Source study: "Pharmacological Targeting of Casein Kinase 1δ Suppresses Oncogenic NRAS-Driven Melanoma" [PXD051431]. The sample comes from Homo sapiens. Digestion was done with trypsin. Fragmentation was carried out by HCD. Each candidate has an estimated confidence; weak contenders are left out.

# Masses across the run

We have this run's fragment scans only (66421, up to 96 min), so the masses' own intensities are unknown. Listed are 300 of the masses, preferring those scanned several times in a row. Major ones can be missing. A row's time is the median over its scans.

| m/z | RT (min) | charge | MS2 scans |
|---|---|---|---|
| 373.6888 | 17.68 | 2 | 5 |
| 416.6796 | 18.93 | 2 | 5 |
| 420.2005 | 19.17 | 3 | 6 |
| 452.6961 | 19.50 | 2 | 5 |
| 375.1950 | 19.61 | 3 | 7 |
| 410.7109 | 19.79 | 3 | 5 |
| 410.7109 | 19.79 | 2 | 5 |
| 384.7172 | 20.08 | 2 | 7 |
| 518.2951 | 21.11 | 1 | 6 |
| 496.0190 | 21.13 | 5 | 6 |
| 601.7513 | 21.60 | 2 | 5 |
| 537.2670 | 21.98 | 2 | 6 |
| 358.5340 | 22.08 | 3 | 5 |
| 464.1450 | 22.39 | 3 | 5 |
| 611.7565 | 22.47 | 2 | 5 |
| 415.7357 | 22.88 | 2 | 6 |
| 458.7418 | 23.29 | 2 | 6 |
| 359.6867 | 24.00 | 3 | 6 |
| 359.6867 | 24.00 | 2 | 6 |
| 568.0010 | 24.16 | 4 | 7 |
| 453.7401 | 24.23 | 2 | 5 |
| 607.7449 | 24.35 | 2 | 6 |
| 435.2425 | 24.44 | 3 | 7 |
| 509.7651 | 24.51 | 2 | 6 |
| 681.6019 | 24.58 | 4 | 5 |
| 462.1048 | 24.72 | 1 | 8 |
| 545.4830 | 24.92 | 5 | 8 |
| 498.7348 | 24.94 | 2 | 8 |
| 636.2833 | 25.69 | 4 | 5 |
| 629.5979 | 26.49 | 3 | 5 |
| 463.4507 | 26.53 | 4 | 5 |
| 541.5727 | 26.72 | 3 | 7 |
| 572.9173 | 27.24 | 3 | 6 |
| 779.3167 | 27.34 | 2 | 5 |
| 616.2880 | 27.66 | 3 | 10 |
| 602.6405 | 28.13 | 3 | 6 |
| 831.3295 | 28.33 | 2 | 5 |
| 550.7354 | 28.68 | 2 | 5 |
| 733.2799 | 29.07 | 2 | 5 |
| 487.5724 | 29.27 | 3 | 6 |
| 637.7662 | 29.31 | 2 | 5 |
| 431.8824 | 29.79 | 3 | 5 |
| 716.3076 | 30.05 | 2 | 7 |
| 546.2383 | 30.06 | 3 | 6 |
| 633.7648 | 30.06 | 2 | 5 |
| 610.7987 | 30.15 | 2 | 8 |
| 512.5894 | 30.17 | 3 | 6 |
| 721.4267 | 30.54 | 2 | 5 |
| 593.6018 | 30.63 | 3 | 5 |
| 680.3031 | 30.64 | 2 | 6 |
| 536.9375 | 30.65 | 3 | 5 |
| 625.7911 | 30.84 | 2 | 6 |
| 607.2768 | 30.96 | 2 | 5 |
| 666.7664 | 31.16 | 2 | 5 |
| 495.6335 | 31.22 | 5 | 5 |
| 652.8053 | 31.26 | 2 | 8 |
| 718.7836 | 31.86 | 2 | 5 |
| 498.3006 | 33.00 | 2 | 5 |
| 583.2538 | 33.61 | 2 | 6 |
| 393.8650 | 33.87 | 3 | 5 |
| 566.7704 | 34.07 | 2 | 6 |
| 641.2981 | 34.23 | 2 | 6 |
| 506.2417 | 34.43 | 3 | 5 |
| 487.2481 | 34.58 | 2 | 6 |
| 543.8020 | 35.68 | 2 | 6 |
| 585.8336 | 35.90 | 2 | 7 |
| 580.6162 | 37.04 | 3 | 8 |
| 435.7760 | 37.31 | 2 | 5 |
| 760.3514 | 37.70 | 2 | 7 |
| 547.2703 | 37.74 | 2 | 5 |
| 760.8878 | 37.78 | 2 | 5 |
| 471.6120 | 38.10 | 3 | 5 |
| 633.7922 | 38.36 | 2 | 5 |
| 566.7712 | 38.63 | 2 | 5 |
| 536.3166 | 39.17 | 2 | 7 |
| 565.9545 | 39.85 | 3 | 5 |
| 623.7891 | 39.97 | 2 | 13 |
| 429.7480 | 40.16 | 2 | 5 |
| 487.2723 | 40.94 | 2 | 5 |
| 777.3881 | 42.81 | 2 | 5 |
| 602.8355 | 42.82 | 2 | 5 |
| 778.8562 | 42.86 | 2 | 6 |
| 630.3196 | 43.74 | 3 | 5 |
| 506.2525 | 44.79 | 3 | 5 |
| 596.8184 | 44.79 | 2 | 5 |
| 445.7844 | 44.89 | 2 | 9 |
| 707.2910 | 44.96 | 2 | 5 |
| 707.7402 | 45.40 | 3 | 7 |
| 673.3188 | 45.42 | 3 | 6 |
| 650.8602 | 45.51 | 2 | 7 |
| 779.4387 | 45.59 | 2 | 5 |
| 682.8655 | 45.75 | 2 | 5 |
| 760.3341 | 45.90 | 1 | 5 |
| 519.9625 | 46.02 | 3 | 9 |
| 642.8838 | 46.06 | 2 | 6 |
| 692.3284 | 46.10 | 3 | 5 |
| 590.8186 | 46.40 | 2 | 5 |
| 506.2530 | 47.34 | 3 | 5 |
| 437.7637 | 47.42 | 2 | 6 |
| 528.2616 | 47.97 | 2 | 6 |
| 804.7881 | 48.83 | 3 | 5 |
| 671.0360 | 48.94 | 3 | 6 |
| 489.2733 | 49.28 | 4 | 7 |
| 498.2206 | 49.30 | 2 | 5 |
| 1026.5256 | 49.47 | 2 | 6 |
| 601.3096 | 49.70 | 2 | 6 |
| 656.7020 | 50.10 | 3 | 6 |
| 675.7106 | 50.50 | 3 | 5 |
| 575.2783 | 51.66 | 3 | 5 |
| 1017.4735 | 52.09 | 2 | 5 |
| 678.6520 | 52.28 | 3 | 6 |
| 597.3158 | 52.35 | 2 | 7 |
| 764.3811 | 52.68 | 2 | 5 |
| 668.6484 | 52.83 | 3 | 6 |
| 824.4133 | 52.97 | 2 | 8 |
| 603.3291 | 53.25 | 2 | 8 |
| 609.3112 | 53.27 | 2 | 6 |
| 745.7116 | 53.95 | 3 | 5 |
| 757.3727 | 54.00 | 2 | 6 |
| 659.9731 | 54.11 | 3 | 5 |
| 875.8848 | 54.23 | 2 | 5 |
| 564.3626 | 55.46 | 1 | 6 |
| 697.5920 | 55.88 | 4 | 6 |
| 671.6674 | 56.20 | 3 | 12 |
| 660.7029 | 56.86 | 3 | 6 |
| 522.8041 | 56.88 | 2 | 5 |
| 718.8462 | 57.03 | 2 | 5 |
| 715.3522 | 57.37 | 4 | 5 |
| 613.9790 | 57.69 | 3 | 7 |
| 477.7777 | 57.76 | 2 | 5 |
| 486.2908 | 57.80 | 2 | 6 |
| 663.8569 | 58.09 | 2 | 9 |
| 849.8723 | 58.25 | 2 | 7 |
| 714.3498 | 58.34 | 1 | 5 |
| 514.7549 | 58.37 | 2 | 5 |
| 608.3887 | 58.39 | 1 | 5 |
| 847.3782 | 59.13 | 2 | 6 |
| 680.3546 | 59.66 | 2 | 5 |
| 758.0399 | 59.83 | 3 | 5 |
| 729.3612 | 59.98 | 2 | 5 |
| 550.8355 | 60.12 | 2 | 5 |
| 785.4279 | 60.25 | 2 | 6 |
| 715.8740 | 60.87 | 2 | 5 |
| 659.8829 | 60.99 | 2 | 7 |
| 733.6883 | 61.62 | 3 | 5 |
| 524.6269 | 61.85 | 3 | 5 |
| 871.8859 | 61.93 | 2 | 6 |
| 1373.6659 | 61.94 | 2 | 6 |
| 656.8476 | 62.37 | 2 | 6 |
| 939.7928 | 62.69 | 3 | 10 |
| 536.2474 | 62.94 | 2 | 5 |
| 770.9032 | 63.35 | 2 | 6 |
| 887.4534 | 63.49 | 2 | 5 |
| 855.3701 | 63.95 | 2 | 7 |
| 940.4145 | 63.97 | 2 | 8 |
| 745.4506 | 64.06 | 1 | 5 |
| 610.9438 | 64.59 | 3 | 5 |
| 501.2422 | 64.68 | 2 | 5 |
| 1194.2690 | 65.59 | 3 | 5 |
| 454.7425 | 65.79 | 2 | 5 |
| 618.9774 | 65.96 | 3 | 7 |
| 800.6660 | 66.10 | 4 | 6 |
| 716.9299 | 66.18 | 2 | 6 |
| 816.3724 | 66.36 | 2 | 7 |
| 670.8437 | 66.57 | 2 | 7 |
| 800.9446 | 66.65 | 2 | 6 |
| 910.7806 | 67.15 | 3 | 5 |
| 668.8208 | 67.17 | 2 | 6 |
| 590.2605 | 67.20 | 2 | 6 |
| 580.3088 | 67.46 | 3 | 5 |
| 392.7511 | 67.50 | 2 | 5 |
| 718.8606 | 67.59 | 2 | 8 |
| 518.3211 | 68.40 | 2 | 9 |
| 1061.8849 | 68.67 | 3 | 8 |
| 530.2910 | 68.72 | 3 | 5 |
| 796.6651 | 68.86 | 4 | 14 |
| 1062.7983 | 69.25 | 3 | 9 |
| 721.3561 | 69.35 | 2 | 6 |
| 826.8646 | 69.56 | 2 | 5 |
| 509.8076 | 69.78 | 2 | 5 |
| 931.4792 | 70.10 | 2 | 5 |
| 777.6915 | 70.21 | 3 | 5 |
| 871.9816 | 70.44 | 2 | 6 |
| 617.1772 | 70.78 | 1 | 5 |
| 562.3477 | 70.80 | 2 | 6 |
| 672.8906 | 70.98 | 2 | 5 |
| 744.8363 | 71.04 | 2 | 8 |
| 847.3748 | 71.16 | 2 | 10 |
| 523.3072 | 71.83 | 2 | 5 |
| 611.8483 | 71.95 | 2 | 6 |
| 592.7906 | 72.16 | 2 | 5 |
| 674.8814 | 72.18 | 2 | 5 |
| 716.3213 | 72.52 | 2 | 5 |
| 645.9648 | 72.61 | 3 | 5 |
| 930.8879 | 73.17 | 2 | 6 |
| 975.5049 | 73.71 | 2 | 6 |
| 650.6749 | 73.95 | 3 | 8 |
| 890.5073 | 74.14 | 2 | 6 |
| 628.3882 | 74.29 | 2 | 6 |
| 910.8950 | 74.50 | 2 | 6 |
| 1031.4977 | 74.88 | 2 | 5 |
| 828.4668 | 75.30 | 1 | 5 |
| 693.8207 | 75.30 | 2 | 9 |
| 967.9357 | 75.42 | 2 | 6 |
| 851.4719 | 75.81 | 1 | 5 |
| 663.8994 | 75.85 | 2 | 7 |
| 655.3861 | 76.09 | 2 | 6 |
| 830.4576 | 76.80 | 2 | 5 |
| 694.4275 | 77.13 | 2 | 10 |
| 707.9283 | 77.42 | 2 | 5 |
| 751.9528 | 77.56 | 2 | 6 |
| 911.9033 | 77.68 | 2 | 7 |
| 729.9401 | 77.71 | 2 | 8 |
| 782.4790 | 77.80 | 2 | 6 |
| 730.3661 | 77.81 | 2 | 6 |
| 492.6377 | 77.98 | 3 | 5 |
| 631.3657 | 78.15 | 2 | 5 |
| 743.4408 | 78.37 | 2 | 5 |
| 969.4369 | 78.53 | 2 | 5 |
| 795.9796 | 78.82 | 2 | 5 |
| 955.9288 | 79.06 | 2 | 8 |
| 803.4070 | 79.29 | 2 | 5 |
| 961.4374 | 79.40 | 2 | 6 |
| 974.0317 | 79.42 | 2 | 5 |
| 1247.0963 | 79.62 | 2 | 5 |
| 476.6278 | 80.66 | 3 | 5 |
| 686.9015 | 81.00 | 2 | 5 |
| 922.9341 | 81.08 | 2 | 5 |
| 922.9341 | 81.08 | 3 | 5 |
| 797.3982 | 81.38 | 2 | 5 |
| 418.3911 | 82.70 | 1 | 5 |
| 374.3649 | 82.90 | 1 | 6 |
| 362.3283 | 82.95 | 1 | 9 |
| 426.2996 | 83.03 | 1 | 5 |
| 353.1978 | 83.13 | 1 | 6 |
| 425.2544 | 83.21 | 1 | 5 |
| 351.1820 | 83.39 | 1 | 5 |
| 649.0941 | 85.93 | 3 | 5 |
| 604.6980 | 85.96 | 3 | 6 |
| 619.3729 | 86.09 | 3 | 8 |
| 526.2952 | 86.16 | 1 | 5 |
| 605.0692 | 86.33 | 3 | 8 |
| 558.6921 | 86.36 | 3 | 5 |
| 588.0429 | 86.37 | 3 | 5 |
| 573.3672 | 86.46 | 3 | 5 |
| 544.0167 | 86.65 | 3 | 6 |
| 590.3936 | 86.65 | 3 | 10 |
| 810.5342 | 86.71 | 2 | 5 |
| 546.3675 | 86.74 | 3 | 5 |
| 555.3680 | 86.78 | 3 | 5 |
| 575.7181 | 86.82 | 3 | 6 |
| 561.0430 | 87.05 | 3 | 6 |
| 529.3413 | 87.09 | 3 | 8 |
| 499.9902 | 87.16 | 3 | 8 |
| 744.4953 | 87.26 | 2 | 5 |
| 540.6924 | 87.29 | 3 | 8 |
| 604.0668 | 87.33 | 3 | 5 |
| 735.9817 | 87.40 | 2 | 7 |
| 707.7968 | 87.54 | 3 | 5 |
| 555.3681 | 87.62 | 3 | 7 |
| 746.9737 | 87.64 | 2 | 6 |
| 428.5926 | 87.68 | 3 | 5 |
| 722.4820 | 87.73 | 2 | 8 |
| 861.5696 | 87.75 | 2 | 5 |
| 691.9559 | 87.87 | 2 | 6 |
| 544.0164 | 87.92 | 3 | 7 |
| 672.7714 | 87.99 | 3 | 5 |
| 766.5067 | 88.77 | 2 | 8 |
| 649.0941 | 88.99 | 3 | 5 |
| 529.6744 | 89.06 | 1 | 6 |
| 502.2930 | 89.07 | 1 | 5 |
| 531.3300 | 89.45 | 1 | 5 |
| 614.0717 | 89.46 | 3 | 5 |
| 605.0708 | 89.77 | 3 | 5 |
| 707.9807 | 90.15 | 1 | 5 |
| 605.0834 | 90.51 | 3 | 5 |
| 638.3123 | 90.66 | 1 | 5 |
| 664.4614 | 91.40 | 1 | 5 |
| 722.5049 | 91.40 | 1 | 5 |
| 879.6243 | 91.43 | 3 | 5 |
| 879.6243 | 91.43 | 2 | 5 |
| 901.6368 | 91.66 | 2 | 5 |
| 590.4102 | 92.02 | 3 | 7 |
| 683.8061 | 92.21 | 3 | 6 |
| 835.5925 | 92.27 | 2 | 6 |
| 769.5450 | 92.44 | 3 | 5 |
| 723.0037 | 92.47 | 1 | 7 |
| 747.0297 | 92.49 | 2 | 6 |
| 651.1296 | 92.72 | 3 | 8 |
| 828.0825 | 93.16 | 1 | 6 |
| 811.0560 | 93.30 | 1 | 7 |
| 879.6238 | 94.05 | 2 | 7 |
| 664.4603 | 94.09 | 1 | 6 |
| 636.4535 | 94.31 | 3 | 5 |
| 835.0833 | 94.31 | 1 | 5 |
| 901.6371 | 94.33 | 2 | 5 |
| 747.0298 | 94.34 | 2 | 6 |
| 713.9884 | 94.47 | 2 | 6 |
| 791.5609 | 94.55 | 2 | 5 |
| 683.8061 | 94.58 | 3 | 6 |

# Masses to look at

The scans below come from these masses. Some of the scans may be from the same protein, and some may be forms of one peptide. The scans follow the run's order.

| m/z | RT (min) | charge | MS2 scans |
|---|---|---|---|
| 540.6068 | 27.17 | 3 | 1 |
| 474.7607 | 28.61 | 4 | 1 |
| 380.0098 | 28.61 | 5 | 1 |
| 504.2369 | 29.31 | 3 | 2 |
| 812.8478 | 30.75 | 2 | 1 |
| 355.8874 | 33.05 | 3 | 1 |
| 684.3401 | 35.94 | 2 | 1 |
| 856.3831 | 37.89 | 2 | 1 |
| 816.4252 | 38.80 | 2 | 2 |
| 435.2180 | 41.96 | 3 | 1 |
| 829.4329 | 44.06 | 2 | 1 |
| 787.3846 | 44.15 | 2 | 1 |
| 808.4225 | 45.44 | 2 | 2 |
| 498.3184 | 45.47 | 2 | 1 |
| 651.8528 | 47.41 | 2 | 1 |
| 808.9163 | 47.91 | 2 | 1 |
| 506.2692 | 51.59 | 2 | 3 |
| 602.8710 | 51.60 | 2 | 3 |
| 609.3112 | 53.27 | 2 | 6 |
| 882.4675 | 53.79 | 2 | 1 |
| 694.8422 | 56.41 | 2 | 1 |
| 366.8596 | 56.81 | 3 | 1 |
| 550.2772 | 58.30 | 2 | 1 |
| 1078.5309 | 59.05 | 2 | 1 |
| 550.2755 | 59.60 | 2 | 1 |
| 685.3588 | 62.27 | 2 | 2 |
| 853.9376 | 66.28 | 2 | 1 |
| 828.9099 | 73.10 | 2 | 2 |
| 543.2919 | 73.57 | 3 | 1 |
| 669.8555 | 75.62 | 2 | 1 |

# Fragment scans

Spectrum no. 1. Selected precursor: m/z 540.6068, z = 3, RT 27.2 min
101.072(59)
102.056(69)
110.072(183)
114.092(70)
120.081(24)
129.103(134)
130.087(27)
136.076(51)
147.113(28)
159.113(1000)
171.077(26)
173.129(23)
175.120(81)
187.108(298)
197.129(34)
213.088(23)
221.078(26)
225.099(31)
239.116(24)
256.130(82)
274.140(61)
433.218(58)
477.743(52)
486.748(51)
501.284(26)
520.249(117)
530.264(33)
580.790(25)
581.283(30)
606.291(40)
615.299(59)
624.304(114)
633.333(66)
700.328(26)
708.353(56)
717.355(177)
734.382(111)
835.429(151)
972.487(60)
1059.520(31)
Suggested sequence: SVSVSTSHTTISGGGSR (99%)
From: Keratin, type II cytoskeletal 1 (KRT1, P04264) (or a close relative), a common contaminant
Annotated peaks: a2 at 159.113, b2 at 187.108, immonium H at 110.072, y15 2+ at 717.355, y9 at 835.429, y6 at 520.249, y13 2+ at 624.304, y8 at 734.382, b3-H2O at 256.130, y1 at 175.120, y7 at 633.333, b3 at 274.140, y10 at 972.487, y13-H2O 2+ at 615.299, y5 at 433.218, y15-H2O 2+ at 708.353, y10-H2O 2+ at 477.743, y10 2+ at 486.748, y11 2+ at 530.264, y11 at 1059.520, internal SH at 225.099, y12 2+ at 580.790, internal HT at 239.116

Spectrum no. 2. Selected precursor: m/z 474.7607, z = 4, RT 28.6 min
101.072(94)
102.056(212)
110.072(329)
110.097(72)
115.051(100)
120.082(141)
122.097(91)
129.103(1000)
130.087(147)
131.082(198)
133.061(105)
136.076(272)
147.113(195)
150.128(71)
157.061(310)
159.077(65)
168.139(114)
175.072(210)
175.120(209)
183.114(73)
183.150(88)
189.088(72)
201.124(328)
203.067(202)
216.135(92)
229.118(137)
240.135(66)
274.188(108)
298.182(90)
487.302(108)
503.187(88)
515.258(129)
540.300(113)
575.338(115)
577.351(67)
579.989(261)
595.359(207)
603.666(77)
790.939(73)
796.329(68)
Suggested sequence: SDLDTSKPLSEKPITHK (90%)
From: Solute carrier family 12 member 2 (SLC12A2, P55011)
Annotated peaks: y1-H2O at 129.103, immonium H at 110.072, immonium E at 102.056, a2 at 175.072, y5 at 595.359, b2 at 203.067, y1 at 147.113, y1-NH3 at 130.087, y10 2+ at 575.338, y5 2+ at 298.182, y16 3+ at 603.666, y14 2+ at 790.939, y5-H2O at 577.351

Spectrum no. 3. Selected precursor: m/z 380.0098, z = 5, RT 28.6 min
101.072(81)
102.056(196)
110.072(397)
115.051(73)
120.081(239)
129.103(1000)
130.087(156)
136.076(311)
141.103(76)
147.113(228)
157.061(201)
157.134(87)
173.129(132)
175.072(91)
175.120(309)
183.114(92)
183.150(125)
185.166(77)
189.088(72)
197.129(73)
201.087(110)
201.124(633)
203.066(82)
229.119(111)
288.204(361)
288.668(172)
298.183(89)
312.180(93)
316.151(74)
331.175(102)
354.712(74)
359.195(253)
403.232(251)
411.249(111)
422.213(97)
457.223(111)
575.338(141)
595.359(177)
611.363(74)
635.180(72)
The same neutral mass as scan 2, at another charge and at about the same time. Recurring here: scan 2's b2, y1, y5, y5 2+ and y10 2+.
Suggested sequence: SDLDTSKPLSEKPITHK (90%)
From: Solute carrier family 12 member 2 (SLC12A2, P55011)
Annotated peaks: y1-H2O at 129.103, immonium H at 110.072, y1 at 147.113, immonium E at 102.056, y5 at 595.359, y1-NH3 at 130.087, y10 2+ at 575.338, a2 at 175.072, y5 2+ at 298.183, b2 at 203.066, b3 at 316.151

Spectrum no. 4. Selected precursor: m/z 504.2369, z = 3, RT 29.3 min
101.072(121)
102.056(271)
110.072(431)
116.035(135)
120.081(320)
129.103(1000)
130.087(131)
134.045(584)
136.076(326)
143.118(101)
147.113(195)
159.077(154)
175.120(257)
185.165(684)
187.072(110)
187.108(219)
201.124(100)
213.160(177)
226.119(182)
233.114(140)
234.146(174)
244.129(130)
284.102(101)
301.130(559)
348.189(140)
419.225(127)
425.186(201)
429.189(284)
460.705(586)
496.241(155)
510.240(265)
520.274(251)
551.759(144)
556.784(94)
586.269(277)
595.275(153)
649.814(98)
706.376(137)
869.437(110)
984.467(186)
Suggested sequence: YHQPGHEAVTSAVD (99%)
From: CD151 antigen (CD151, P48509)
Annotated peaks: b8 2+ at 460.705, y1 at 134.045, b2 at 301.130, immonium H at 110.072, immonium Y at 136.076, b3 at 429.189, immonium E at 102.056, b9 2+ at 510.240, b7 2+ at 425.186, b11-H2O 2+ at 595.275, b10-H2O 2+ at 551.759, y2 at 233.114, y1-H2O at 116.035, immonium Q at 101.072

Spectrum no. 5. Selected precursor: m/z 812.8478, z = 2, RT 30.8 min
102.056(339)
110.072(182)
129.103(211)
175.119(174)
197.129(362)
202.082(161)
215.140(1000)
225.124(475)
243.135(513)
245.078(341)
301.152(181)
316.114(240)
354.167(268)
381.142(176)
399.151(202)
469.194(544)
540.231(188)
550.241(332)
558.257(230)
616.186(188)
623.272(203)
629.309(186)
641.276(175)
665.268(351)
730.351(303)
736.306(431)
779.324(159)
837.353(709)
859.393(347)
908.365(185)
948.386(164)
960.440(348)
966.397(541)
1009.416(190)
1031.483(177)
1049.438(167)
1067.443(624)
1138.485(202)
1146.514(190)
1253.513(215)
Suggested sequence: ELDEATESNE[+57.0215]AM[+15.9949]GR (30%); alternatively ELEDATESNE[+57.0215]AM[+15.9949]GR (5%); alternatively something unlisted (65%)
From: Myosin-11 (MYH11, P35749), if the peptide is right
Annotated peaks for the first candidate: a2 at 215.140, y7 at 837.353, y9 at 1067.443, b4-H2O at 469.194, y8 at 966.397, b2 at 243.135, b2-H2O at 225.124, internal DE at 245.078, a1 at 102.056, internal DEA at 316.114, y10 at 1138.485, b5-H2O at 540.231, b6-H2O at 641.276, y1 at 175.119, y9-H2O at 1049.438, y8-H2O at 948.386, internal SN at 202.082

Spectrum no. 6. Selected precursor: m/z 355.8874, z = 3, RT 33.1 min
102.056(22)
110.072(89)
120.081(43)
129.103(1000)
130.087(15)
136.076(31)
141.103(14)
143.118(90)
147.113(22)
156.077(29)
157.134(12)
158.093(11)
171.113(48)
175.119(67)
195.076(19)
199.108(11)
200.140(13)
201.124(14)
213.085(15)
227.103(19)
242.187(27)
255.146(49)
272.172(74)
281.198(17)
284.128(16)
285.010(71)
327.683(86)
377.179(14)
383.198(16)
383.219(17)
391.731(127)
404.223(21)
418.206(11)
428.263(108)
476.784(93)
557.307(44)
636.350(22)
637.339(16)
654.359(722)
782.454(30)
Suggested sequence: IGLKPEGVPR (99%)
From: Sodium/potassium-transporting ATPase subunit beta-3 (ATP1B3, P54709)
Annotated peaks: y6 at 654.359, y7 2+ at 391.731, y4 at 428.263, y9 2+ at 476.784, a2 at 143.118, y6 2+ at 327.683, y2 at 272.172, y1 at 175.119, y2-NH3 at 255.146, b2 at 171.113, y5 at 557.307, y7 at 782.454, internal LK at 242.187, immonium E at 102.056, y6-H2O at 636.350, internal PE at 227.103, y7-NH3 2+ at 383.219, internal PE-CO at 199.108, y1-NH3 at 158.093

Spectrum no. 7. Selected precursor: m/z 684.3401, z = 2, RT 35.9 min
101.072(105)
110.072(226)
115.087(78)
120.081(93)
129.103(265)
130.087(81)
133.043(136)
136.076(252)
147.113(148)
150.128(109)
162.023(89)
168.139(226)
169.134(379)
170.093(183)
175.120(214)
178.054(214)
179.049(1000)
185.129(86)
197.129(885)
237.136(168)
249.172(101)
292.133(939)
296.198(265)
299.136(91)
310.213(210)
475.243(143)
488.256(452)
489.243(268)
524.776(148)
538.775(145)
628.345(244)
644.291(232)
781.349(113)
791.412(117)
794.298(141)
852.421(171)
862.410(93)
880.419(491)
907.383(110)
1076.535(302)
Suggested sequence: VHKEDDGVPVIC[+57.0215] (99%)
From: Cell adhesion molecule 1 (CADM1, Q9BY67)
Annotated peaks: y1 at 179.049, y2 at 292.133, internal VP at 197.129, b8 at 880.419, y4 at 488.256, internal VP-CO at 169.134, b10 at 1076.535, b9 2+ at 489.243, internal VPV at 296.198, immonium H at 110.072, internal PVI at 310.213, a8 at 852.421, b2 at 237.136, b10 2+ at 538.775, immonium C(cam) at 133.043, b7 at 781.349, b8-H2O at 862.410

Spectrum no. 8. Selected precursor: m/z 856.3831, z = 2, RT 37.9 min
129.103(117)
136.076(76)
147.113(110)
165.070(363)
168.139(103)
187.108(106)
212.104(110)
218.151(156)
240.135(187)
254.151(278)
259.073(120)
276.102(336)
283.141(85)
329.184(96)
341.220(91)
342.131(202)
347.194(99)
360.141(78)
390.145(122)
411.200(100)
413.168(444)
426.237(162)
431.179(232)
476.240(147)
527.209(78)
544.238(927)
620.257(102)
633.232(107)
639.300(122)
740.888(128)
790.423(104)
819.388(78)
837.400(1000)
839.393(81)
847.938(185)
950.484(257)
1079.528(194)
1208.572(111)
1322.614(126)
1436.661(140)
Suggested sequence: M[+15.9949]QNNEELPTYEEAK (99%)
From: Angiomotin (AMOT, Q4VCS5)
Annotated peaks: y7 at 837.400, b2 at 276.102, y8 at 950.484, y9 at 1079.528, y2 at 218.151, y4 at 476.240, y12 at 1436.661, y11 at 1322.614, b3 at 390.145, y5 at 639.300, b2-NH3 at 259.073, y1-H2O at 129.103, y10 at 1208.572, y1 at 147.113, b2-CH4SO at 212.104, b5 at 633.232, internal PTYEE at 620.257, y3 at 347.194, y3-H2O at 329.184, y7-H2O at 819.388, immonium Y at 136.076

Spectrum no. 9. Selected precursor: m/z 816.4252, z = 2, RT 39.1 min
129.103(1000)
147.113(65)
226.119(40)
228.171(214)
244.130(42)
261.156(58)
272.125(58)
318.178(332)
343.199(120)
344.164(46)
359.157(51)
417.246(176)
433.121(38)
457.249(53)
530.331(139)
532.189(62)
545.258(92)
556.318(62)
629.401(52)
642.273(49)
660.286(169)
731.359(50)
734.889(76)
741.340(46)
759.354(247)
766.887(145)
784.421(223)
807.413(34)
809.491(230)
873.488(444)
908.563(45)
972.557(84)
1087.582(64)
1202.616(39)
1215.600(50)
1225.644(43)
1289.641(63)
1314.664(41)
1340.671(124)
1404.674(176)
Suggested sequence: VKDSDDVPM[+15.9949]VLVGNK (99%)
From: GTPase NRas (NRAS, P01111) (or a close relative)
Annotated peaks: y1-H2O at 129.103, y8 at 873.488, y3 at 318.178, b7 at 759.354, y8-CH4SO at 809.491, precursor-CH4SO 2+ at 784.421, b2 at 228.171, y4 at 417.246, y13 at 1404.674, b6 at 660.286, y14 2+ at 766.887, y5 at 530.331, y13-CH4SO at 1340.671, b3 at 343.199, b5 at 545.258, y9 at 972.557, y14-CH4SO 2+ at 734.889, y1 at 147.113, y10 at 1087.582, y12 at 1289.641, internal PM[+15.9949]VLV at 556.318, y2 at 261.156, internal PM[+15.9949]VL at 457.249, y6 at 629.401, b11 at 1215.600, a7 at 731.359, b6-H2O at 642.273, b7-H2O at 741.340, internal VPM[+15.9949] at 344.164, y9-CH4SO at 908.563, y12-CH4SO at 1225.644, y2-NH3 at 244.130, b12 at 1314.664, y11 at 1202.616, internal DSDD at 433.121, precursor-H2O 2+ at 807.413

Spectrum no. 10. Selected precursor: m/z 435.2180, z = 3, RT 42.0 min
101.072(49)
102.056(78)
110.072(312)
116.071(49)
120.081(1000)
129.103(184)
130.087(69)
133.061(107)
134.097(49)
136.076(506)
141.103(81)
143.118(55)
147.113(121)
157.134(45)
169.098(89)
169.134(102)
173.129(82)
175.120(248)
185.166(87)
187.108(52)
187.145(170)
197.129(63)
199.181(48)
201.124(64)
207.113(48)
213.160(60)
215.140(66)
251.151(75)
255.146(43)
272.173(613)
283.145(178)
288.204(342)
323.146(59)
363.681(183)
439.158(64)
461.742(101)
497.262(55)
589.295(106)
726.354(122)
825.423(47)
Suggested sequence: FYAPVHADDLR (90%)
From: Solute carrier family 12 member 2 (SLC12A2, P55011)
Annotated peaks: immonium F at 120.081, immonium Y at 136.076, y2 at 288.204, immonium H at 110.072, y1 at 175.120, y6 2+ at 363.681, a2 at 283.145, y6 at 726.354, y5 at 589.295, internal PV-CO at 169.134, y8 2+ at 461.742, internal AP at 169.098, internal AP-CO at 141.103, internal HADD at 439.158, internal PV at 197.129, y9 2+ at 497.262, y7 at 825.423

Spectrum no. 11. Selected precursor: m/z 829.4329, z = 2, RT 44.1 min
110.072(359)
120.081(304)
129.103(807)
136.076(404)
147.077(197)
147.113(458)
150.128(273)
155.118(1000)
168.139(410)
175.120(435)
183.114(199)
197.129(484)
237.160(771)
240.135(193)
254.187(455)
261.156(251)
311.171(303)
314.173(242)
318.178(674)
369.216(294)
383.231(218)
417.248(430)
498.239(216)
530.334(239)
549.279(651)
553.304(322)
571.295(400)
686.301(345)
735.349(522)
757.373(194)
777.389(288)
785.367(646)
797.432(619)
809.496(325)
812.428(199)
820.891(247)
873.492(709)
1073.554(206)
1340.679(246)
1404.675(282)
Relative to scan 9, this peptide measures about 26.02 Da heavier. Recurring here: that scan's y1, y2, y3, y4, y5, y8 and y13. Shifted by that mass: that scan's b2 to 254.187, b3 to 369.216, b6 to 686.301, b7 to 785.367, b12 to 1340.679.
Suggested sequence: [+26.0157]-VKDSDDVPM[+15.9949]VLVGNK (85%); alternatively something unlisted (15%)
From: GTPase NRas (NRAS, P01111) (or a close relative)
Annotated peaks: y1-H2O at 129.103, b2-NH3 at 237.160, y8 at 873.492, y3 at 318.178, b7 at 785.367, precursor-CH4SO 2+ at 797.432, y1 at 147.113, b2 at 254.187, y4 at 417.248, b6 at 686.301, y8-CH4SO at 809.496, b3 at 369.216, y13 at 1404.675, y2 at 261.156, b12 at 1340.679, y5 at 530.334, a7 at 757.373

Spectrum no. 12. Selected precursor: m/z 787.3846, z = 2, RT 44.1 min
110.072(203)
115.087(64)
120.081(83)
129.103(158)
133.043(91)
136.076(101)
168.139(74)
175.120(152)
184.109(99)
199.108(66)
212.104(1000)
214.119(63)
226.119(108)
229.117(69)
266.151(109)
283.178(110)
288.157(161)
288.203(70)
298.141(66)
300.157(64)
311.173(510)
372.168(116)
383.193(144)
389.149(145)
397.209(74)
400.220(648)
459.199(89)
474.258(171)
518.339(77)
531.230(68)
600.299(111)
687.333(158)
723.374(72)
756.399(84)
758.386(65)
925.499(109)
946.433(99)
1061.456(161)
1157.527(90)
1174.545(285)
Suggested sequence: IDC[+57.0215]VSKNEDIPNVA (90%)
From: Sodium/potassium-transporting ATPase subunit beta-3 (ATP1B3, P54709)
Annotated peaks: y4 at 400.220, internal PNV at 311.173, b10 at 1174.545, b9 at 1061.456, b3 at 389.149, y4-NH3 at 383.193, b8 at 946.433, immonium C(cam) at 133.043, b10-NH3 at 1157.527, b2 at 229.117, b9 2+ at 531.230

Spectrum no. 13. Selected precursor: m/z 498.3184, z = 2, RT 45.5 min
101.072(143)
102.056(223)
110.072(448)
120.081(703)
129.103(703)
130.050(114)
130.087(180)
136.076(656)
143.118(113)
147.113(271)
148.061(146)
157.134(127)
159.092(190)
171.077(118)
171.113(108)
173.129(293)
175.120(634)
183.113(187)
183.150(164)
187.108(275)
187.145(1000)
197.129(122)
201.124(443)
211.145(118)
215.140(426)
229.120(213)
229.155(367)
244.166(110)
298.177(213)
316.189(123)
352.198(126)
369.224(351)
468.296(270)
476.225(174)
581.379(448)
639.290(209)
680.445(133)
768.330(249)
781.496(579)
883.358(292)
Suggested sequence: TITVLVPPR (99%)
From: Cell adhesion molecule 1 (CADM1, Q9BY67)
Annotated peaks: a2 at 187.145, y1 at 175.120, y7 at 781.496, y5 at 581.379, b2 at 215.140, y3 at 369.224, y4 at 468.296, b3-H2O at 298.177, y6 at 680.445, y3-NH3 at 352.198, b3 at 316.189, b2-H2O at 197.129

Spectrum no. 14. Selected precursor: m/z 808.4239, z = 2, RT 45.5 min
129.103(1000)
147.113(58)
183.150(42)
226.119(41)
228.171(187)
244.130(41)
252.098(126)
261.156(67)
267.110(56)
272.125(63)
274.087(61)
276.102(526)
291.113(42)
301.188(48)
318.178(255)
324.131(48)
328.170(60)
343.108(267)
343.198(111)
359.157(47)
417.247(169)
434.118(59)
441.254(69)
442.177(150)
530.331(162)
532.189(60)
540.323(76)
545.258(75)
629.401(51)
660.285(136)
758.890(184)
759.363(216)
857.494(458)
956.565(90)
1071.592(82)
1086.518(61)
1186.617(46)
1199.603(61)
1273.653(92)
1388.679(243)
Against scan 9, the neutral mass is about 16.00 Da lighter. The peaks in common include scan 9's b5, b6, y1, y2, y3, y4, y5 and y6. Moved by the same mass: that scan's b11 to 1199.603, y8 to 857.494, y9 to 956.565, y10 to 1071.592, y11 to 1186.617.
Suggested sequence: VKDSDDVPMVLVGNK (99%)
From: GTPase NRas (NRAS, P01111) (or a close relative)
Annotated peaks: y1-H2O at 129.103, y8 at 857.494, y3 at 318.178, y13 at 1388.679, b2 at 228.171, y14 2+ at 758.890, y4 at 417.247, y5 at 530.331, b6 at 660.285, b3 at 343.198, y12 at 1273.653, y9 at 956.565, y10 at 1071.592, internal PMVLV at 540.323, b5 at 545.258, internal PMVL at 441.254, y2 at 261.156, b11 at 1199.603, b10 at 1086.518, internal VPM at 328.170, y1 at 147.113, y6 at 629.401, y11 at 1186.617, y2-NH3 at 244.130

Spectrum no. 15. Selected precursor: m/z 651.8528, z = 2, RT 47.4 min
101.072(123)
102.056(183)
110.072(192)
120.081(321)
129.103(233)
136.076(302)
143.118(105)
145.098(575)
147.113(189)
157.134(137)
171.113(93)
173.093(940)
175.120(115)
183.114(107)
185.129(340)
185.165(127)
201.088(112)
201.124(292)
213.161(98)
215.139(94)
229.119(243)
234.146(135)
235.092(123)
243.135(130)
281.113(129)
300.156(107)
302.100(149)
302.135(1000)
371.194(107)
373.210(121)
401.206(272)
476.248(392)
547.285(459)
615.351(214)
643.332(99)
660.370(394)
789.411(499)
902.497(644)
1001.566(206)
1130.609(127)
Suggested sequence: TGLELEIEDKR (98%)
From: Anoctamin-5 (ANO5, Q75V66)
Annotated peaks: y7 at 902.497, y6 at 789.411, y4 at 547.285, y5 at 660.370, b4 at 401.206, immonium E at 102.056, a4 at 373.210, y1 at 175.120, internal GLE at 300.156, b6 at 643.332

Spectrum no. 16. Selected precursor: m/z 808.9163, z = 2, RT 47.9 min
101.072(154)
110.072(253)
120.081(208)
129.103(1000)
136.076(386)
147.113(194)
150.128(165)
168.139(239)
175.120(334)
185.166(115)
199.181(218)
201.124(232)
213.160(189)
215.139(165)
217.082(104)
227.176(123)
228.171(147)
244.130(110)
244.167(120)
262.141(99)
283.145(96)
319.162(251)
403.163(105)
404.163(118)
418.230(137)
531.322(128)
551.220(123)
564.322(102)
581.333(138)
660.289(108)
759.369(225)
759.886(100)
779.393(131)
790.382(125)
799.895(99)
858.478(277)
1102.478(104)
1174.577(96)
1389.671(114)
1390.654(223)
Compared with scan 14, this peptide measures about 0.98 Da heavier. Recurring here: that scan's b2, b6 and y1. Moved by the same mass: scan 14's y2 to 262.141, y3 to 319.162, y4 to 418.230, y8 to 858.478, y13 to 1389.671.
Suggested sequence: VKDSDDVPMVLVGN[+0.9840]K (99%)
From: GTPase NRas (NRAS, P01111) (or a close relative)
Annotated peaks: y1-H2O at 129.103, y8 at 858.478, y3 at 319.162, y1 at 147.113, b2 at 228.171, y4 at 418.230, y13 at 1389.671, y2-H2O at 244.130, b6 at 660.289, y2 at 262.141

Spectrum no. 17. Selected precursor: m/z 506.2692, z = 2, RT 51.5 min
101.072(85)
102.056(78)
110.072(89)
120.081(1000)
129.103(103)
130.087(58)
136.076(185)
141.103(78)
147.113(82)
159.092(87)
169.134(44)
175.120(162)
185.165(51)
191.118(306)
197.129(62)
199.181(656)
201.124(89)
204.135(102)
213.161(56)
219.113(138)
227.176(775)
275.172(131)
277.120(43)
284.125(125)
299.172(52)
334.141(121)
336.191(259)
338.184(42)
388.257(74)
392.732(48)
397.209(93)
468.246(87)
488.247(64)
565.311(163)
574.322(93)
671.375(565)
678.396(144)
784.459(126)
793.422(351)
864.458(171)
Suggested sequence: FADINLYR (99%)
From: GTPase NRas (NRAS, P01111)
Annotated peaks: immonium F at 120.081, y6 at 793.422, a2 at 191.118, immonium Y at 136.076, y7 at 864.458, y4 at 565.311, y1 at 175.120, y5 at 678.396, b2 at 219.113, b3 at 334.141, y2 at 338.184

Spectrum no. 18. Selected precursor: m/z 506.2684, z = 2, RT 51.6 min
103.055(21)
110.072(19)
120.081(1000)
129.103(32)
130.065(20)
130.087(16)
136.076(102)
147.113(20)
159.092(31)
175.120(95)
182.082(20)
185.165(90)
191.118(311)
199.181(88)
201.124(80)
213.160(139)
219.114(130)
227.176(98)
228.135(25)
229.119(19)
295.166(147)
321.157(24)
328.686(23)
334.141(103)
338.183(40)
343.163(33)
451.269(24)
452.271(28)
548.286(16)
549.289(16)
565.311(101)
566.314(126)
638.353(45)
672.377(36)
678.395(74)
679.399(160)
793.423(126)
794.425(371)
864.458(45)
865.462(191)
Same precursor as scan 17 and at about the same time. The peaks in common include that scan's b2, b3, y1, y2, y4, y5, y6 and y7.
Suggested sequence: FADINLYR (99%)
From: GTPase NRas (NRAS, P01111)
Annotated peaks: immonium F at 120.081, a2 at 191.118, b2 at 219.114, y6 at 793.423, b3 at 334.141, immonium Y at 136.076, y4 at 565.311, y1 at 175.120, internal DI-CO at 201.124, y5 at 678.395, y7 at 864.458, y2 at 338.183, internal DIN at 343.163, internal IN at 228.135, y3 at 451.269, y2-NH3 at 321.157, internal DI at 229.119, y4-NH3 at 548.286

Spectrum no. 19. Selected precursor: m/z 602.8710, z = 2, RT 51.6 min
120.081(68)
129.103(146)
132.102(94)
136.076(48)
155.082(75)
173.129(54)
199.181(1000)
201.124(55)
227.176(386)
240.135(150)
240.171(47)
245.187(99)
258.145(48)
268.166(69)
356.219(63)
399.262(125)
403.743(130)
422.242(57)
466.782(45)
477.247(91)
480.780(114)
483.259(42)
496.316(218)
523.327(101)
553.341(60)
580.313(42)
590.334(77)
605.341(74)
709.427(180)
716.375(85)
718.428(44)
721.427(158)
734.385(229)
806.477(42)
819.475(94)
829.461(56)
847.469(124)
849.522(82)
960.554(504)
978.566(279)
Suggested sequence: LLEKFSLVQK (90%)
From: Melanoma inhibitory activity protein 2 (MIA2, Q96PC5) (or a close relative)
Annotated peaks: a2 at 199.181, y8-H2O at 960.554, b2 at 227.176, y8 at 978.566, y6 at 721.427, y1-H2O at 129.103, y8-H2O 2+ at 480.780, y7 at 849.522, immonium F at 120.081, b3 at 356.219, internal SL at 201.124, internal SL-CO at 173.129, y2-NH3 at 258.145

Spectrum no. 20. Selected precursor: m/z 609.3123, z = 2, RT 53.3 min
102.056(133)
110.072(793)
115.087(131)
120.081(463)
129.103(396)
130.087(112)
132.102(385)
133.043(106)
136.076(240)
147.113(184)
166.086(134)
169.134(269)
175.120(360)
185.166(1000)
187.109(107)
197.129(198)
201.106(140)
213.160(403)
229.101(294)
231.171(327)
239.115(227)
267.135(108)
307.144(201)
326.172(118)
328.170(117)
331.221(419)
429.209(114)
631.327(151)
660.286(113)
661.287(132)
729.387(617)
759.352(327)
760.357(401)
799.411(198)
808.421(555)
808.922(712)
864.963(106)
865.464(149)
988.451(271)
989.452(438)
Suggested sequence: VKDSDDVPMVL (80%); alternatively something unlisted (20%)
From: GTPase NRas (NRAS, P01111) (or a close relative), if the peptide is right
Annotated peaks: y2-H2O at 213.160, y1 at 132.102, y2 at 231.171, b7 at 759.352, b3-NH3 at 326.172, b6 at 660.286

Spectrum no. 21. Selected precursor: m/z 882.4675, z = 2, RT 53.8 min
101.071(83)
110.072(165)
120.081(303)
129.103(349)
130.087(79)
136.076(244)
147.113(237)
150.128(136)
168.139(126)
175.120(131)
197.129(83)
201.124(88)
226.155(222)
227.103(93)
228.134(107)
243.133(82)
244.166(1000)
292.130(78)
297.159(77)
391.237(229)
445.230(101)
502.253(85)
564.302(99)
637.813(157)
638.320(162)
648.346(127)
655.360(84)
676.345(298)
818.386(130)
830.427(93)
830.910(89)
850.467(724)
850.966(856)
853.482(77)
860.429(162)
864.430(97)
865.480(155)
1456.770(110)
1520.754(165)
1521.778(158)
Suggested sequence: YRDQIPSPGLM[+15.9949]VFPK (99%)
From: Sodium/potassium-transporting ATPase subunit beta-3 (ATP1B3, P54709)
Annotated peaks: y2 at 244.166, precursor-CH4SO 2+ 13C at 850.966, precursor-CH4SO 2+ at 850.467, y1-H2O at 129.103, immonium F at 120.081, b5 at 676.345, immonium Y at 136.076, y1 at 147.113, y3 at 391.237, y2-H2O at 226.155, b13 at 1520.754, b11 2+ 13C at 638.320, b7 at 860.429, b11 2+ at 637.813, a5 at 648.346, b13-CH4SO at 1456.770, b10 2+ at 564.302, immonium Q at 101.071, y1-NH3 at 130.087

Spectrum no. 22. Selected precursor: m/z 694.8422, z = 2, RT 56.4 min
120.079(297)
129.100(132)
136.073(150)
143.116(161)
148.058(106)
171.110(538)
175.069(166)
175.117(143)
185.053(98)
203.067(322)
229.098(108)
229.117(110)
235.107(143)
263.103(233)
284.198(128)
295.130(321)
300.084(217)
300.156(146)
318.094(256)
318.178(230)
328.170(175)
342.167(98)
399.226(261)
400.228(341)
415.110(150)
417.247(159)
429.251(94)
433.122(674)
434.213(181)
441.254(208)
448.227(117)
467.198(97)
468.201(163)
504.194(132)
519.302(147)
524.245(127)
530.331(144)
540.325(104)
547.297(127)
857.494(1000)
Compared with scan 14, this peptide measures about 227.16 Da lighter. Shared peaks include that scan's y3, y4, y5 and y8. Moved by the same mass: that scan's b5 to 318.094 (b3 here), b6 to 433.122 (b4 here).
Suggested sequence: DSDDVPMVLVGNK (99%)
From: GTPase NRas (NRAS, P01111) (or a close relative)
Annotated peaks: y8 at 857.494, b4 at 433.122, b2 at 203.067, b3 at 318.094, y3 at 318.178, b3-H2O at 300.084, internal PMVL at 441.254, internal VPM at 328.170, y4 at 417.247, b4-H2O at 415.110, y5 at 530.331, internal PMVLV at 540.325, y8 2+ at 429.251

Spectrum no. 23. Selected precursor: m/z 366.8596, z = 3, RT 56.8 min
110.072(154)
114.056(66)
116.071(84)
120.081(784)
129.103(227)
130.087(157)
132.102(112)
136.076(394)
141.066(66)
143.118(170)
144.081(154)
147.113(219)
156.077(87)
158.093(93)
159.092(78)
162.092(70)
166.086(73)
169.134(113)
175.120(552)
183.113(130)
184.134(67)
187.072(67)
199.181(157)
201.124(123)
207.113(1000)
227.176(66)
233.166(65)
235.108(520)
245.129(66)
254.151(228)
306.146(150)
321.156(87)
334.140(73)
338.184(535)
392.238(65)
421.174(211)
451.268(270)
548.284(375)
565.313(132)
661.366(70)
Relative to scan 17, the neutral mass is about 87.03 Da heavier. Recurring here: scan 17's y1, y2 and y4. Shifted by that mass: that scan's b2 to 306.146 (b3 here), b3 to 421.174 (b4 here).
Suggested sequence: SFADINLYR (99%)
From: GTPase NRas (NRAS, P01111)
Annotated peaks: a2 at 207.113, immonium F at 120.081, y1 at 175.120, y2 at 338.184, b2 at 235.108, immonium Y at 136.076, y4-NH3 at 548.284, y3 at 451.268, b4 at 421.174, b3 at 306.146, y4 at 565.313, y1-NH3 at 158.093, y2-NH3 at 321.156, internal FAD at 334.140, y5-NH3 at 661.366, internal AD at 187.072

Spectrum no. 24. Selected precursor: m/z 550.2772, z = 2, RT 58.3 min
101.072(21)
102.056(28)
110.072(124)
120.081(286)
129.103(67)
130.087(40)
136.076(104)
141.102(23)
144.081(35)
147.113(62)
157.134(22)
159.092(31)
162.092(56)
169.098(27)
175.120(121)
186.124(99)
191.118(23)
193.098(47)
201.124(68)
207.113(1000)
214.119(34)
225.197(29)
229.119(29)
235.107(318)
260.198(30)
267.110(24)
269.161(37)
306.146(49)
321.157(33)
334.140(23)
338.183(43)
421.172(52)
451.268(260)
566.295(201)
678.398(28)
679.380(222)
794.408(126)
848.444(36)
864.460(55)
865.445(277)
Relative to scan 23, the neutral mass is about 0.98 Da heavier. Recurring here: scan 23's b2, b3, b4, y1, y2 and y3. Moved by the same mass: that scan's y4 to 566.295.
Suggested sequence: SFADIN[+0.9840]LYR (99%)
From: GTPase NRas (NRAS, P01111)
Annotated peaks: a2 at 207.113, b2 at 235.107, immonium F at 120.081, y7 at 865.445, y3 at 451.268, y5 at 679.380, y4 at 566.295, y6 at 794.408, y1 at 175.120, immonium Y at 136.076, internal DI-CO at 201.124, b4 at 421.172, b3 at 306.146, y2 at 338.183, y2-NH3 at 321.157, internal DI at 229.119, internal FAD at 334.140

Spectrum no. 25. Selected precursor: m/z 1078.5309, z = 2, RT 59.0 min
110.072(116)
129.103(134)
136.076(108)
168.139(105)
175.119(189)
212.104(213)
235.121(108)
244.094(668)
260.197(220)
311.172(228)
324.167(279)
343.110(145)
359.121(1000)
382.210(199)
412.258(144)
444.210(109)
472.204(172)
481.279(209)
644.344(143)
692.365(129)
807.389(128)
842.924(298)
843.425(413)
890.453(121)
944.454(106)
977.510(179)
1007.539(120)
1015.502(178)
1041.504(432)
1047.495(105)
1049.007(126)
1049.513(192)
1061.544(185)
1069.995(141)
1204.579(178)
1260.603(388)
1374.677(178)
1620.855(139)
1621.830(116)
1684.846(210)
Suggested sequence: NEDIPNVAVYPHN[+0.9840]GM[+15.9949]IDLK (99%)
From: Sodium/potassium-transporting ATPase subunit beta-3 (ATP1B3, P54709)
Annotated peaks: b3 at 359.121, b2 at 244.094, y9 at 1041.504, y15 2+ 13C at 843.425, y15 2+ at 842.924, internal PNV at 311.172, y2 at 260.197, internal PN at 212.104, y15 at 1684.846, internal PNVAV at 481.279, internal PNVA at 382.210, y9-CH4SO at 977.510, y12 at 1374.677, y10 at 1204.579, b4 at 472.204, internal PNVAVY at 644.344, y1-H2O at 129.103, y6 at 692.365, y7 at 807.389, y16-H2O 2+ at 890.453, immonium H at 110.072, a4 at 444.210, immonium Y at 136.076, internal PH at 235.121, y8 at 944.454

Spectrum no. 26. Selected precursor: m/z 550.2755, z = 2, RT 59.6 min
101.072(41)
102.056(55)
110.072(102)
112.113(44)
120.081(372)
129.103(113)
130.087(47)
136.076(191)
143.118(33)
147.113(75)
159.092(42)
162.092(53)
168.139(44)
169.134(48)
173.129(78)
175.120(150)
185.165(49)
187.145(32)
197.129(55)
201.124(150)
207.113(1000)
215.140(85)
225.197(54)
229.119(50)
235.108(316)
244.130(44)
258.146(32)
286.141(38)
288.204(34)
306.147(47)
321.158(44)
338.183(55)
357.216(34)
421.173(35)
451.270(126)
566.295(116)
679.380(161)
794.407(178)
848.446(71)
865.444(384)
The same precursor as scan 24. The peaks in common include scan 24's b4, y1, y2, y3, y4, y5, y6 and y7.
Suggested sequence: SFADIN[+0.9840]LYR (99%)
From: GTPase NRas (NRAS, P01111)
Annotated peaks: a2 at 207.113, y7 at 865.444, immonium F at 120.081, b2 at 235.108, immonium Y at 136.076, y6 at 794.407, y5 at 679.380, internal DI-CO at 201.124, y1 at 175.120, y3 at 451.270, y4 at 566.295, y2 at 338.183, internal DI at 229.119, b3 at 306.147, y2-NH3 at 321.158, b4 at 421.173

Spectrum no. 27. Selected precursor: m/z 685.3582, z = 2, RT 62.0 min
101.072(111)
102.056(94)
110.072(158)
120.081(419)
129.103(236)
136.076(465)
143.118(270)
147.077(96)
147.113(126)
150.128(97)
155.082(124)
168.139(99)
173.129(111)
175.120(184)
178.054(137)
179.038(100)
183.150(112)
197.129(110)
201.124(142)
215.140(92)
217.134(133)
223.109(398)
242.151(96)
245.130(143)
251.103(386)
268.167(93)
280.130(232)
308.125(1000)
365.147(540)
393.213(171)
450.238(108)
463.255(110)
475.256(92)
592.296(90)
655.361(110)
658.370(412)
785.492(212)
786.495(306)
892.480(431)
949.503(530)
Suggested sequence: no peptide assigned

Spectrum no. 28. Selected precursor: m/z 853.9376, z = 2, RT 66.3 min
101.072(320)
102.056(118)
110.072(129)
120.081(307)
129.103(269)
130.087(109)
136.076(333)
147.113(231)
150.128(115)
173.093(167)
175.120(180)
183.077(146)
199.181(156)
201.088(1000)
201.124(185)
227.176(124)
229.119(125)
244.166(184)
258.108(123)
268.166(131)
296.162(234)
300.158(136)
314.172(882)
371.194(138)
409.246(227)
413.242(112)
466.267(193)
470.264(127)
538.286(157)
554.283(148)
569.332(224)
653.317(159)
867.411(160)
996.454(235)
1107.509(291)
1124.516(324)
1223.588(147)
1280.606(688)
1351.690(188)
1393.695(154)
Suggested sequence: EALLGVQEDVDEYVK (99%)
From: Reticulocalbin-2 (RCN2, Q14257)
Annotated peaks: b2 at 201.088, b3 at 314.172, y11 at 1280.606, immonium Y at 136.076, y9 at 1124.516, immonium Q at 101.072, y1-H2O at 129.103, y8 at 996.454, b3-H2O at 296.162, y1 at 147.113, y3 at 409.246, b5-H2O at 466.267, a2 at 173.093, y7 at 867.411, y5 at 653.317, y4 at 538.286, internal LL-CO at 199.181, y12 at 1393.695, y10 at 1223.588, b2-H2O at 183.077, internal LL at 227.176, internal QE at 258.108, a1 at 102.056, y1-NH3 at 130.087

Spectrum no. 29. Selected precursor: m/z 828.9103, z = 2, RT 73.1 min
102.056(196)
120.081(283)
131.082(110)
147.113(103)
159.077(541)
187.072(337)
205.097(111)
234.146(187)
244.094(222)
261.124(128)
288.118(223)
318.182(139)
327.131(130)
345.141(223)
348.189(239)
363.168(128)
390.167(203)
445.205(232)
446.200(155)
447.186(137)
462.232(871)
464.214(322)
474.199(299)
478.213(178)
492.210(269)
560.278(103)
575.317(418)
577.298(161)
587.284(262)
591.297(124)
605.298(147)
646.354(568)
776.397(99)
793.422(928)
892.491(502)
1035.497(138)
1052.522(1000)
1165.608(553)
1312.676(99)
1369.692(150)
Suggested sequence: TGEGFLC[+57.0215]VFAINNSK (99%)
From: GTPase NRas (NRAS, P01111)
Annotated peaks: y9 at 1052.522, y7 at 793.422, y4 at 462.232, y6 at 646.354, y10 at 1165.608, b2 at 159.077, y8 at 892.491, y5 at 575.317, internal GE at 187.072, a5 at 464.214, b5-H2O at 474.199, immonium F at 120.081, b5 at 492.210, b6-H2O at 587.284, y3 at 348.189, y4-NH3 at 445.205, b4 at 345.141, b3 at 288.118, internal GEG at 244.094, immonium E at 102.056, y2 at 234.146, internal GFLC[+57.0215] at 478.213, a6 at 577.298, y12 at 1369.692, b6 at 605.298, internal GFL at 318.182, y9-NH3 at 1035.497, b4-H2O at 327.131, internal GF at 205.097, a2 at 131.082, y1 at 147.113, y11 at 1312.676, y7-NH3 at 776.397

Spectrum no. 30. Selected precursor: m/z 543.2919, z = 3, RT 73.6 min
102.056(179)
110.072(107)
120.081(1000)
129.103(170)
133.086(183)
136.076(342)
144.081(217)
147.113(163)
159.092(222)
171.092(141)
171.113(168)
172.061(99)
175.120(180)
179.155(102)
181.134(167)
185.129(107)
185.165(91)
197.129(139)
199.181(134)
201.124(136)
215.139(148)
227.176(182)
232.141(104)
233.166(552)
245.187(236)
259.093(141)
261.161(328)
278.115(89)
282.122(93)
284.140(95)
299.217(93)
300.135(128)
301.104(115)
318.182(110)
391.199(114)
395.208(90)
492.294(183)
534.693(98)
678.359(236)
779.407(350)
Suggested sequence: LFIYNPTTGEFLGR (90%)
From: Sodium/potassium-transporting ATPase subunit beta-3 (ATP1B3, P54709)
Annotated peaks: immonium F at 120.081, a2 at 233.166, y7 at 779.407, immonium Y at 136.076, b2 at 261.161, y6 at 678.359, y4 at 492.294, y1 at 175.120, immonium E at 102.056, internal LG at 171.113, internal IYN at 391.199, internal FLG at 318.182, y2 at 232.141, internal YN at 278.115

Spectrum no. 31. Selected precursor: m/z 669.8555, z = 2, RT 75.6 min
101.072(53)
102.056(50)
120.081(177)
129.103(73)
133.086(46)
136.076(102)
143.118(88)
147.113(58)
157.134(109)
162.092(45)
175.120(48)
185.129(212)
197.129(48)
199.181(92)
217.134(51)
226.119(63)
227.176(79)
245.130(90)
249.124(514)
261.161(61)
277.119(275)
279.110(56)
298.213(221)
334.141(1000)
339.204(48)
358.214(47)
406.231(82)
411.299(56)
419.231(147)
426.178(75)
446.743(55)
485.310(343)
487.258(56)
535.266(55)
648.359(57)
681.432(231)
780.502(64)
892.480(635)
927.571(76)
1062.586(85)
Suggested sequence: [+26.0157]-SYGIPFIETSAK (80%); alternatively something unlisted (20%)
From: GTPase NRas (NRAS, P01111) (or a close relative), if the peptide is right
Annotated peaks: b3 at 334.141, y8 at 892.480, a2 at 249.124, b2 at 277.119, immonium F at 120.081, immonium Y at 136.076, internal PF at 245.130, y10 at 1062.586, y4 at 406.231, y1-H2O at 129.103, internal FI at 261.161, y1 at 147.113, y6 at 648.359, internal PFIE at 487.258, y8 2+ at 446.743, internal PF-CO at 217.134, immonium E at 102.056, internal IPF at 358.214

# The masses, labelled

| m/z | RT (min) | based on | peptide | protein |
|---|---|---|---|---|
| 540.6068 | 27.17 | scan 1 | SVSVSTSHTTISGGGSR | KRT1 (or a close relative), a contaminant |
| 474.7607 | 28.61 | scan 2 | SDLDTSKPLSEKPITHK | SLC12A2 |
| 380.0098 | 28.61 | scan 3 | SDLDTSKPLSEKPITHK | SLC12A2 |
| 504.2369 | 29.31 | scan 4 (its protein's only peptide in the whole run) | YHQPGHEAVTSAVD | CD151 (rests on one peptide) |
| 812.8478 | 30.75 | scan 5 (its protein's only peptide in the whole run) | ELDEATESNE[+57.0215]AM[+15.9949]GR (only a guess) | MYH11, if the peptide is right (rests on one peptide) |
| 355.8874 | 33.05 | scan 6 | IGLKPEGVPR | ATP1B3 |
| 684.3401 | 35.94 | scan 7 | VHKEDDGVPVIC[+57.0215] | CADM1 |
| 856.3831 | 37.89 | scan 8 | M[+15.9949]QNNEELPTYEEAK | AMOT |
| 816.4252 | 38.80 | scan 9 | VKDSDDVPM[+15.9949]VLVGNK | NRAS (or a close relative) |
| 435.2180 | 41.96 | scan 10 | FYAPVHADDLR | SLC12A2 |
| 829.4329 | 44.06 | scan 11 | [+26.0157]-VKDSDDVPM[+15.9949]VLVGNK | NRAS (or a close relative) |
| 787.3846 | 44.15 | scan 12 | IDC[+57.0215]VSKNEDIPNVA | ATP1B3 |
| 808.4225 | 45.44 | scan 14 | VKDSDDVPMVLVGNK | NRAS (or a close relative) |
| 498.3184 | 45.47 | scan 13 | TITVLVPPR | CADM1 |
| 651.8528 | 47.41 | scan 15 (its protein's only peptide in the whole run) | TGLELEIEDKR | ANO5 (rests on one peptide) |
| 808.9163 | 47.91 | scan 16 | VKDSDDVPMVLVGN[+0.9840]K | NRAS (or a close relative) |
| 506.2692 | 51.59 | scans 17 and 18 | FADINLYR | NRAS |
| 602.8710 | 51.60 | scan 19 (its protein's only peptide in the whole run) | LLEKFSLVQK | MIA2 (or a close relative) (rests on one peptide) |
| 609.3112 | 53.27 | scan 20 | VKDSDDVPMVL (uncertain) | NRAS (or a close relative), if the peptide is right |
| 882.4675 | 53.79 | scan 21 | YRDQIPSPGLM[+15.9949]VFPK | ATP1B3 |
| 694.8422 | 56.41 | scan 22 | DSDDVPMVLVGNK | NRAS (or a close relative) |
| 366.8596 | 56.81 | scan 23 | SFADINLYR | NRAS |
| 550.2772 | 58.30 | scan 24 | SFADIN[+0.9840]LYR | NRAS |
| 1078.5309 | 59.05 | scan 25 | NEDIPNVAVYPHN[+0.9840]GM[+15.9949]IDLK | ATP1B3 |
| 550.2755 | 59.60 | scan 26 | SFADIN[+0.9840]LYR | NRAS |
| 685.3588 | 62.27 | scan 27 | unknown | - |
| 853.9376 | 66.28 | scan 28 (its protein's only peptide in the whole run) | EALLGVQEDVDEYVK | RCN2 (rests on one peptide) |
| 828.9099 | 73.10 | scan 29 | TGEGFLC[+57.0215]VFAINNSK | NRAS |
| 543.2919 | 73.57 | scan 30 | LFIYNPTTGEFLGR | ATP1B3 |
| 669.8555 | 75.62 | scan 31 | [+26.0157]-SYGIPFIETSAK (uncertain) | NRAS (or a close relative), if the peptide is right |

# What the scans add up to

- Scans 2, 3 and 10: 2 peptides of Solute carrier family 12 member 2 (SLC12A2, P55011). These scans cover residues 854-864 and 960-976 of its 1212 residues.
- Scans 6, 12, 21, 25 and 30: 5 peptides of Sodium/potassium-transporting ATPase subunit beta-3 (ATP1B3, P54709). These scans cover residues 18-31, 72-86 and 179-213 of its 279 residues.
- Scans 7 and 13: 2 peptides of Cell adhesion molecule 1 (CADM1, Q9BY67). These scans cover residues 137-145 and 209-220 of its 442 residues.
- Scans 9, 11, 14, 16, 17, 18, 22, 23, 24, 26 and 29: 5 peptides of GTPase NRas (NRAS, P01111). These scans cover residues 74-97 and 103-117 of its 189 residues. 2 of the peptides could also come from a close relative. Scans 20 and 31 may belong here too.